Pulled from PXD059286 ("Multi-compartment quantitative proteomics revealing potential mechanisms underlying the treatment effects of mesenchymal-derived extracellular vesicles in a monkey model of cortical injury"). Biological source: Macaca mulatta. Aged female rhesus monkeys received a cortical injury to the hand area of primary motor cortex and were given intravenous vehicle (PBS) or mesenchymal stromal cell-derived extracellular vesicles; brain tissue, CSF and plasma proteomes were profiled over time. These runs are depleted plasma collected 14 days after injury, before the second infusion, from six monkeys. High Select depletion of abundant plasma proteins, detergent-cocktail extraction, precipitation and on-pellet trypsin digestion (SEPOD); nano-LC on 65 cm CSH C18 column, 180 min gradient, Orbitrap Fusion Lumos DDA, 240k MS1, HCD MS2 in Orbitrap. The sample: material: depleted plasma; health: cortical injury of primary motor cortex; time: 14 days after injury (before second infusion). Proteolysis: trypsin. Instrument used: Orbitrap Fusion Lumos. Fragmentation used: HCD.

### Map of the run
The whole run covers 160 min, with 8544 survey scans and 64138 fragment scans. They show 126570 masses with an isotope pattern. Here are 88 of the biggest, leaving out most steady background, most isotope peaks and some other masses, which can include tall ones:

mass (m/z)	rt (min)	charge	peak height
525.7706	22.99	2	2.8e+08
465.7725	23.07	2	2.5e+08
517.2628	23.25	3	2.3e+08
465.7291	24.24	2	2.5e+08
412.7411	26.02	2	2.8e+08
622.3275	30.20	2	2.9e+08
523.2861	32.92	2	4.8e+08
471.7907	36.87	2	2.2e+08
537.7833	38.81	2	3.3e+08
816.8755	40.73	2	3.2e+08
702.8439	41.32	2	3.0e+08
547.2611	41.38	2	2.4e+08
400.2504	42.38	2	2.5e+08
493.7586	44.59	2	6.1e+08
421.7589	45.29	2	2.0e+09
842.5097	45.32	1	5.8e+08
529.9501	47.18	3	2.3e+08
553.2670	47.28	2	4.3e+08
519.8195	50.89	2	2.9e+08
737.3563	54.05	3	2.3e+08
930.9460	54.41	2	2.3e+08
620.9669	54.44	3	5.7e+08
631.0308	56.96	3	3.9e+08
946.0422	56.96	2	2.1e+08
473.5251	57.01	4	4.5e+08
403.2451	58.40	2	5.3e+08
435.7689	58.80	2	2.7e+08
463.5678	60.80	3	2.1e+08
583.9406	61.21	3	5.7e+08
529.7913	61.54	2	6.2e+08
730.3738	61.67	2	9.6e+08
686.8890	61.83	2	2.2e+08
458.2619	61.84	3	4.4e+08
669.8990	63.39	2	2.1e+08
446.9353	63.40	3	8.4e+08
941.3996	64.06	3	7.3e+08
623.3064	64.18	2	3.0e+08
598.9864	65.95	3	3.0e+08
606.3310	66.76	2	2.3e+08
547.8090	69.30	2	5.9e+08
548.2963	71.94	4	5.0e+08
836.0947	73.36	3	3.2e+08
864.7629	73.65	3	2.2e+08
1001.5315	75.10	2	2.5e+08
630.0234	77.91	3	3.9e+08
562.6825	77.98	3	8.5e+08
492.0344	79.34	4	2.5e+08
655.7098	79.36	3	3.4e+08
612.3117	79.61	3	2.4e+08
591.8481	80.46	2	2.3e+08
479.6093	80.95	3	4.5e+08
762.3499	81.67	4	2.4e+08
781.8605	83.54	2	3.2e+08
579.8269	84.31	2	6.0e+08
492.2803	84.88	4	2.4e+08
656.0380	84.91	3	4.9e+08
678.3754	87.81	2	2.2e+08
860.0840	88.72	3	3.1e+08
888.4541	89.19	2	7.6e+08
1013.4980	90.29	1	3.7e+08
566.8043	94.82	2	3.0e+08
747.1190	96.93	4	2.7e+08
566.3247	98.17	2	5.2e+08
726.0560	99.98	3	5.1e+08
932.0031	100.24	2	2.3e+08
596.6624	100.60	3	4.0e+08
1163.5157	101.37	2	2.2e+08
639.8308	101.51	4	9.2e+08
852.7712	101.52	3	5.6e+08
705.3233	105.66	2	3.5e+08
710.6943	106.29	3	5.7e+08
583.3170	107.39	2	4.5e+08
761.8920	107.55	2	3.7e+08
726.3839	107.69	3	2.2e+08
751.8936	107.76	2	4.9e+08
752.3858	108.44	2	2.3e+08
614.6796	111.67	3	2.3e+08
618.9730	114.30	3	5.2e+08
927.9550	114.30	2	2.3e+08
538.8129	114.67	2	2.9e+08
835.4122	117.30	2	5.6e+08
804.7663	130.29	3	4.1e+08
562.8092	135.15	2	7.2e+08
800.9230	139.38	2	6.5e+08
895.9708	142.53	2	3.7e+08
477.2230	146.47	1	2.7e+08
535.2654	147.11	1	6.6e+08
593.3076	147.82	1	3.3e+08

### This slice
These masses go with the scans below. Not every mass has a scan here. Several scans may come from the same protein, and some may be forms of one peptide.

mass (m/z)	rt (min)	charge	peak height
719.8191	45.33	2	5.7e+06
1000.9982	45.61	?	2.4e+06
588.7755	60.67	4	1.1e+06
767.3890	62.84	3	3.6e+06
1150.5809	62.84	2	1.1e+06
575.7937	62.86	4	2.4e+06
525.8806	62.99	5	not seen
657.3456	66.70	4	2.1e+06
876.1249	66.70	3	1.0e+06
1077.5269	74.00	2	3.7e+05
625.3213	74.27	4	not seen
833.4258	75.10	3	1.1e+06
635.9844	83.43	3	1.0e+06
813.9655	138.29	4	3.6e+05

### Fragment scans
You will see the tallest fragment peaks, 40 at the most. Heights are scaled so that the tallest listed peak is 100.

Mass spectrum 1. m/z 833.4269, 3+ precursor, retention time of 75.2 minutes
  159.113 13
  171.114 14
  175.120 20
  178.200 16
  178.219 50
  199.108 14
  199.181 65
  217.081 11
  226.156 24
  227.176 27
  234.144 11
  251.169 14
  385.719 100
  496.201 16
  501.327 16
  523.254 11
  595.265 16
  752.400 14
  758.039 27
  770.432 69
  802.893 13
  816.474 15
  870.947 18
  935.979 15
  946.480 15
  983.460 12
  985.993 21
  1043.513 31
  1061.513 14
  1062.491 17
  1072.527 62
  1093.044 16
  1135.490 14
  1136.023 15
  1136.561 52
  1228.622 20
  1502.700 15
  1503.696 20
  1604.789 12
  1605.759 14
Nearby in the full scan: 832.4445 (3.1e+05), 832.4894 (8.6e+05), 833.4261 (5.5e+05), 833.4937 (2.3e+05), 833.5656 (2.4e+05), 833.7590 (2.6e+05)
Fragment ions: 171.114 int. IG; 175.120 y1; 199.181 a2; 227.176 b2; 251.169 y4++; 385.719 y7++; 501.327 y4; 758.039 y20+++; 770.432 y7; 870.947 y15++; 985.993 y17++; 1043.513 y18++; 1093.044 y19++; 1136.561 y20++
Interpretation: LISVDTEHSNIYLQN(deam)GPDRIGR
How sure: 90%
Not ruled out: none
Protein: Ceruloplasmin (CP, A0A1D5QT32)

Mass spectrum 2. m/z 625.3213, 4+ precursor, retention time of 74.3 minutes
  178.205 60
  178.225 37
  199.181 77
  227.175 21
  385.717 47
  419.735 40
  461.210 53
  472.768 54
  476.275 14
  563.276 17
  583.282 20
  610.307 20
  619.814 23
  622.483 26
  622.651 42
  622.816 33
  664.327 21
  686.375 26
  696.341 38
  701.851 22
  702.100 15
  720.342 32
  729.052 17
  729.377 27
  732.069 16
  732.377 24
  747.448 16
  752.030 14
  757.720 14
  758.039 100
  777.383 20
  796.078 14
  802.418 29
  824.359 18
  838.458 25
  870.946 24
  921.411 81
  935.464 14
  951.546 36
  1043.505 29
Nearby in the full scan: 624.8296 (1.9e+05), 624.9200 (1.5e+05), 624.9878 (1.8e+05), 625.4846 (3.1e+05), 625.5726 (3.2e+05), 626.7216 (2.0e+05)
Same neutral mass as scan 1, at another charge. Recurring here: that scan's b2, y7++, y15++, y18++ and y20+++.
Fragment ions: 199.181 a2; 227.175 b2; 385.717 y7++; 758.039 y20+++; 802.418 y14++; 870.946 y15++; 935.464 y16++; 1043.505 y18++
Interpretation: LISVDTEHSNIYLQN(deam)GPDRIGR
How sure: 80%
Not ruled out: LISVDTEHSN(deam)IYLQNGPDRIGR (5%); anything else (15%)
Protein: Ceruloplasmin (CP, A0A1D5QT32)

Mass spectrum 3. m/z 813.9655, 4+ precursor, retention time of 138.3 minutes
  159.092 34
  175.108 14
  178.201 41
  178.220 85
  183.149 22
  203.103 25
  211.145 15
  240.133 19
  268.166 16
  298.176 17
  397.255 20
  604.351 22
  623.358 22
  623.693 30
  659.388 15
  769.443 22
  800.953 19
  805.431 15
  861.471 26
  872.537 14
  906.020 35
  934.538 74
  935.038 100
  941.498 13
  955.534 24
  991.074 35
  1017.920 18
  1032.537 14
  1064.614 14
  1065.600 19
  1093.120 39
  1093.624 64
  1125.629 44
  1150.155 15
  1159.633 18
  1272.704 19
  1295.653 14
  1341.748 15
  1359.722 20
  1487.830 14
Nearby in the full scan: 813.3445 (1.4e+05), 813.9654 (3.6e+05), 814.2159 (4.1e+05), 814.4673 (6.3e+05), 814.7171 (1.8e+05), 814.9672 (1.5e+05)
Fragment ions: 159.092 imm(W); 175.108 a2; 183.149 int. PI-CO; 203.103 b2; 211.145 int. PI; 268.166 int. LGP; 298.176 b3-H2O; 397.255 y3; 604.351 y16+++; 623.358 y17+++; 623.693 y17+++ isotope; 659.388 y5; 769.443 b7; 800.953 y14++; 906.020 y16++; 934.538 y17++; 935.038 y17++ isotope; 955.534 b8; 991.074 y18++; 1064.614 y19++; 1093.120 y20++; 1093.624 y20++ isotope; 1125.629 b10; 1159.633 y10; 1272.704 b11; 1359.722 y12; 1487.830 y13
Interpretation: TTIEKPVWLGFLGPIIKAETGDKVYVHLK
How sure: 99%
Not ruled out: none
Protein: Ceruloplasmin (CP, A0A1D5QT32)

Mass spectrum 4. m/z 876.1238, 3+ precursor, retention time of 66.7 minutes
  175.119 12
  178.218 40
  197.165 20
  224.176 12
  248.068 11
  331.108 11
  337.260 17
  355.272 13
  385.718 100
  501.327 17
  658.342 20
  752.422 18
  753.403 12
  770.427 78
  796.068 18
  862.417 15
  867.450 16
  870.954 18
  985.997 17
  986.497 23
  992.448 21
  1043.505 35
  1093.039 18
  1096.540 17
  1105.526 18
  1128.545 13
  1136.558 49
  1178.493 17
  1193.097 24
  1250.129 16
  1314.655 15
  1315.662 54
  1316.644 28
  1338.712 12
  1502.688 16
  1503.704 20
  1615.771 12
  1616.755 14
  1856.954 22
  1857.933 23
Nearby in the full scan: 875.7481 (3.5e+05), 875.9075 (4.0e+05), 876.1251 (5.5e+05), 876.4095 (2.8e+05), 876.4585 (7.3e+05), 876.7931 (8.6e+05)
Compared with scan 1, this peptide measures about 128.09 Da heavier. Recurring here: that scan's y1, y4, y7, y7++, y17++, y18++, y19++ and y20++. Shifted by that mass: that scan's b2 to 355.272 (b3 here).
Fragment ions: 175.119 y1; 224.176 b2-H2O; 337.260 b3-H2O; 355.272 b3; 385.718 y7++; 501.327 y4; 752.422 y7-H2O; 753.403 y7-NH3; 770.427 y7; 867.450 y8-H2O; 985.997 y17++; 986.497 y17++ isotope; 1043.505 y18++; 1093.039 y19++; 1136.558 y20++; 1193.097 y21++; 1856.954 b16
Interpretation: KLISVDTEHSNIYLQN(deam)GPDRIGR
How sure: 85%
Not ruled out: anything else (15%)
Protein: Ceruloplasmin (CP, A0A1D5QT32)

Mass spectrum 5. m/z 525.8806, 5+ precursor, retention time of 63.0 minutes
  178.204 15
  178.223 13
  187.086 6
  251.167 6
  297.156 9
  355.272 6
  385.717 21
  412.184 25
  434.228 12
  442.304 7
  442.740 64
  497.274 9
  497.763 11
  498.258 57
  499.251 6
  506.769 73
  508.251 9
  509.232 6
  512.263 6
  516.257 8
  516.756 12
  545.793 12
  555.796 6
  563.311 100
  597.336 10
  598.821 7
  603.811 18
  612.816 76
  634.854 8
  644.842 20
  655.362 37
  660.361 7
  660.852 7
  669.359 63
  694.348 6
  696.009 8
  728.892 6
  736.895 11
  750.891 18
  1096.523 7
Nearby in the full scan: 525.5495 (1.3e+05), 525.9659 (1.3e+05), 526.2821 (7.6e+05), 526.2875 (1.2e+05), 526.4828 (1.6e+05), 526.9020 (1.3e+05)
Fragment ions: 251.167 y4++; 355.272 b3; 385.717 y7++; 434.228 y8-NH3++; 442.304 b4; 442.740 y8++; 497.763 y9-H2O++; 498.258 y9-NH3++; 506.769 y9++; 555.796 b10++; 563.311 y10++; 603.811 b11-H2O++; 612.816 b11++; 644.842 y11++; 669.359 b12++; 750.891 b13++
Interpretation: KLISVDTEHSNIYLQNGPDRIGR
How sure: 90%
Not ruled out: none
Protein: Ceruloplasmin (CP, A0A1D5QT32)

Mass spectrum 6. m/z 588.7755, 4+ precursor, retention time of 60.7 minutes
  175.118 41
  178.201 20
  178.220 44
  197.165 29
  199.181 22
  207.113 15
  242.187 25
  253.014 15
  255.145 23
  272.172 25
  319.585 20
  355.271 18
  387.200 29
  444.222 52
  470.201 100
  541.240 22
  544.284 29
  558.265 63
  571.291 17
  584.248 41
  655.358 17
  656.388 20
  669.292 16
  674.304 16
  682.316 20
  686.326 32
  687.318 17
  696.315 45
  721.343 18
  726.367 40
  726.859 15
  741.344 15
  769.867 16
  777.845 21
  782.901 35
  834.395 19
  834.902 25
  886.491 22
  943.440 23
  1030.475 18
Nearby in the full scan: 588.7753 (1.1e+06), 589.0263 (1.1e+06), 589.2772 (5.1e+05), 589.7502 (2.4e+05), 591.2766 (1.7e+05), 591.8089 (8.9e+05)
Fragment ions: 175.118 y1; 242.187 b2; 355.271 b3; 387.200 y3; 444.222 y4; 470.201 b8++; 541.240 y5-NH3; 558.265 y5; 669.292 y6-NH3; 686.326 y6
Interpretation: KLISVDTEHSNIYLQNGPDR with an iron(III) ion in place of three protons (+52.911 Da) (unlocalised)
How sure: 40%
Not ruled out: anything else (60%)
Protein: Ceruloplasmin (CP, A0A1D5QT32), if the peptide is right

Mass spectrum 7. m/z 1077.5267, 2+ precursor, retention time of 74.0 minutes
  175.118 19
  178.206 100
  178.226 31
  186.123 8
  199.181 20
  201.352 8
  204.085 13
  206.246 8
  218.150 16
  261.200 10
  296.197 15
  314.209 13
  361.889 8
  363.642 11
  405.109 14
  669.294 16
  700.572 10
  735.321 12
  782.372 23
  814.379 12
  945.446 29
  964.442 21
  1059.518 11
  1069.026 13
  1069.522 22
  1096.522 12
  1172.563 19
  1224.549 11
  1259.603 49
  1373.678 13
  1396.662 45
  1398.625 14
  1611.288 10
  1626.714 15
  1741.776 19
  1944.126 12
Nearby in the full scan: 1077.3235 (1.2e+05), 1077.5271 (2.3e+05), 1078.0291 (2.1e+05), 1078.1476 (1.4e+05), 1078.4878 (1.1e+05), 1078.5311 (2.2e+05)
Fragment ions: 175.118 y1; 199.181 a2; 296.197 b3-H2O; 314.209 b3; 669.294 y6; 782.372 y7; 945.446 y8; 964.442 y17++; 1069.026 parent-NH3++; 1069.522 parent-NH3++ isotope; 1096.522 b10; 1172.563 y10; 1259.603 y11; 1396.662 y12; 1741.776 y15
Interpretation: LISVDTEHSNIYLQN(-nh3)GPDR
How sure: 40%
Not ruled out: LISVDTEHSNIYLQ(-nh3)NGPDR (30%); anything else (30%)
Protein: Ceruloplasmin (CP, A0A1D5QT32), if the peptide is right

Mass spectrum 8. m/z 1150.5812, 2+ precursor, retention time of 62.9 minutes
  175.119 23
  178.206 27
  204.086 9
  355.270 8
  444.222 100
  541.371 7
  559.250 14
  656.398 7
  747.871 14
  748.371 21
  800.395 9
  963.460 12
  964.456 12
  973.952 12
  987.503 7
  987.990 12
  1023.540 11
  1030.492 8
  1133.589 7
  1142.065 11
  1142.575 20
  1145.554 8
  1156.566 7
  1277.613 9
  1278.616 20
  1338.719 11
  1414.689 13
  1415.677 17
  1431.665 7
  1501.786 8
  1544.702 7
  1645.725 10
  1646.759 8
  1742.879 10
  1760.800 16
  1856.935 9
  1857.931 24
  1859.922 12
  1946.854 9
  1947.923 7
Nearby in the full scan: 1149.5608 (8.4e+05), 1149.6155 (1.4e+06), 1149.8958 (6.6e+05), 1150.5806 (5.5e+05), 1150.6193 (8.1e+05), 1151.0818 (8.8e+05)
Relative to scan 4, the neutral mass is about 326.20 Da lighter. Recurring here: that scan's b3, b16 and y1. Shifted by that mass: that scan's y7 to 444.222 (y4 here).
Fragment ions: 175.119 y1; 355.270 b3; 444.222 y4; 541.371 b5; 559.250 y5; 656.398 b6; 800.395 y7; 963.460 y8; 964.456 y17-H2O++; 1023.540 b9; 1142.065 parent-NH3++; 1142.575 parent-NH3++ isotope; 1277.613 y11; 1414.689 y12; 1856.935 b16
Interpretation: KLISVDTEHSNIYLQN(deam)GPDR
How sure: 99%
Not ruled out: none
Protein: Ceruloplasmin (CP, A0A1D5QT32)

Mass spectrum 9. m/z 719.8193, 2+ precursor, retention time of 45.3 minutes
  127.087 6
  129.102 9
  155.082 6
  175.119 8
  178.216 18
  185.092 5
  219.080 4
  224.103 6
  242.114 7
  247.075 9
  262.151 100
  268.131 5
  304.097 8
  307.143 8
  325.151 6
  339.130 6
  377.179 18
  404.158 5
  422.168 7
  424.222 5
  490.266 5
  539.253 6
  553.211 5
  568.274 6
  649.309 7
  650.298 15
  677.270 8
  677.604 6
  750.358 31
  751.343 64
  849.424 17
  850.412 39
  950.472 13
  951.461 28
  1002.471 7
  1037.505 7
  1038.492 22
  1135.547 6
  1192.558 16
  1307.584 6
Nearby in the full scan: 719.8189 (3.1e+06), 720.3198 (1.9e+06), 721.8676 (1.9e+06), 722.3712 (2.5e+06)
Fragment ions: 175.119 y1; 219.080 a2; 247.075 b2; 751.343 y6; 850.412 y7; 1192.558 y10
Interpretation: (ac)-M(ox)GENVVVSNM(ox)ER
How sure: 90%
Not ruled out: none
Protein: tRNA wybutosine-synthesizing protein 2 homolog (TRMT12, H9FWF7)
Probably mixed in: MDGPSTVTC(cam)INSR [z=2] - 262.151 y2; 304.097 b3; 649.309 y5; 750.358 y6; 849.424 y7; 950.472 y8; 1037.505 y9

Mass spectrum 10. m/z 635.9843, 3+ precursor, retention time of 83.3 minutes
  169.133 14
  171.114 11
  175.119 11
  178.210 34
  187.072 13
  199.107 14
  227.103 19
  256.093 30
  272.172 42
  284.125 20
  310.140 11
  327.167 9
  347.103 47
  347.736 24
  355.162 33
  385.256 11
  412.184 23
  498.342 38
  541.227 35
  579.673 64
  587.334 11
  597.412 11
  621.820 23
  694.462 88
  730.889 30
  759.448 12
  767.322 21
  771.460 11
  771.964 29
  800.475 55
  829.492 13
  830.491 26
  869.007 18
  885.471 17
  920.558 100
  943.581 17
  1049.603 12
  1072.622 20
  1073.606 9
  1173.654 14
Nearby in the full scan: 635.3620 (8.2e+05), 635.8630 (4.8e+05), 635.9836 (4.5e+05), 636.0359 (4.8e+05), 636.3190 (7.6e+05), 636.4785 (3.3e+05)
Fragment ions: 175.119 y1; 187.072 b2; 199.107 int. EP-CO; 227.103 int. EP; 272.172 y2; 284.125 int. PGE; 347.103 b3; 347.736 y6++; 355.162 int. QEP; 385.256 y3; 412.184 int. PGEQ; 498.342 y4; 541.227 int. PGEQE; 597.412 y5; 694.462 y6; 730.889 y13++; 920.558 y8; 1049.603 y9
Interpretation: GEC(cam)VPGEQEPEPVLIPR
How sure: 75%
Not ruled out: anything else (25%)

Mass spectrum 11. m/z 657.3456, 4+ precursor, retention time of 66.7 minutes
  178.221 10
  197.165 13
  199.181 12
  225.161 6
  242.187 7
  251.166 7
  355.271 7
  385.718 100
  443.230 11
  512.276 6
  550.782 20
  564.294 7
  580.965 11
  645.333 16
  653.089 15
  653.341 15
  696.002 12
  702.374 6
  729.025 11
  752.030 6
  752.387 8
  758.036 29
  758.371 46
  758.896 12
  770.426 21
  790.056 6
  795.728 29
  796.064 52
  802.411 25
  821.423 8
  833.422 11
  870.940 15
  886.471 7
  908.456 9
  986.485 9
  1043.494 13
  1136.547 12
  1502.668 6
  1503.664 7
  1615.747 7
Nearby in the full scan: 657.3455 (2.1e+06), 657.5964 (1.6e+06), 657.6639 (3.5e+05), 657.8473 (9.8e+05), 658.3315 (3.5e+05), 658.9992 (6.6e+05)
The same neutral mass as scan 4, at another charge and at about the same time. The peaks in common include scan 4's b3, y7, y7++, y18++ and y20++.
Fragment ions: 225.161 b2-NH3; 242.187 b2; 251.166 y4++; 355.271 b3; 385.718 y7++; 443.230 y8++; 512.276 b9++; 580.965 y15+++; 645.333 y11++; 653.089 parent-NH3++++; 653.341 parent-NH3++++ isotope; 696.002 y18+++; 729.025 y19+++; 758.036 y20+++; 758.371 y20+++ isotope; 758.896 y13++; 770.426 y7; 795.728 y21+++; 796.064 y21+++ isotope; 802.411 y14++; 833.422 y22+++; 870.940 y15++; 1043.494 y18++; 1136.547 y20++
Interpretation: KLISVDTEHSNIYLQN(deam)GPDRIGR
How sure: 99%
Not ruled out: none
Protein: Ceruloplasmin (CP, A0A1D5QT32)

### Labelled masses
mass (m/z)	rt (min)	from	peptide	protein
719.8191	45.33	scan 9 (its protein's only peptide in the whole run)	(ac)-M(ox)GENVVVSNM(ox)ER	TRMT12 (rests on one peptide)
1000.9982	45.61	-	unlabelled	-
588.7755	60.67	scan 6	KLISVDTEHSNIYLQNGPDR and an iron(III) ion in place of three protons (+52.911 Da), position not fixed by the fragments (only a guess)	Ceruloplasmin (A0A1D5QT32), if the peptide is right
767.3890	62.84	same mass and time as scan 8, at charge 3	KLISVDTEHSNIYLQN(deam)GPDR	Ceruloplasmin (A0A1D5QT32)
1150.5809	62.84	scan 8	KLISVDTEHSNIYLQN(deam)GPDR	Ceruloplasmin (A0A1D5QT32)
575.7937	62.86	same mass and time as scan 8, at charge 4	KLISVDTEHSNIYLQN(deam)GPDR	Ceruloplasmin (A0A1D5QT32)
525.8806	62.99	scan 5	KLISVDTEHSNIYLQNGPDRIGR	Ceruloplasmin (A0A1D5QT32)
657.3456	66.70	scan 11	KLISVDTEHSNIYLQN(deam)GPDRIGR	Ceruloplasmin (A0A1D5QT32)
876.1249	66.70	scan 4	KLISVDTEHSNIYLQN(deam)GPDRIGR	Ceruloplasmin (A0A1D5QT32)
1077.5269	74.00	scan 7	LISVDTEHSNIYLQN(-nh3)GPDR (only a guess)	Ceruloplasmin (A0A1D5QT32), if the peptide is right
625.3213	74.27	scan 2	LISVDTEHSNIYLQN(deam)GPDRIGR (site uncertain)	Ceruloplasmin (A0A1D5QT32)
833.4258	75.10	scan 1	LISVDTEHSNIYLQN(deam)GPDRIGR	Ceruloplasmin (A0A1D5QT32)
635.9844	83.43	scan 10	GEC(cam)VPGEQEPEPVLIPR (uncertain)	-
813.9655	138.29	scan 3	TTIEKPVWLGFLGPIIKAETGDKVYVHLK	Ceruloplasmin (A0A1D5QT32)

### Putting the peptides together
- Scans 1, 2, 3, 4, 5, 8 and 11: 4 peptides of Ceruloplasmin (CP, A0A1D5QT32). These scans cover residues 43-65 and 82-110 of its 1065 residues. Scans 6 and 7 may belong here too.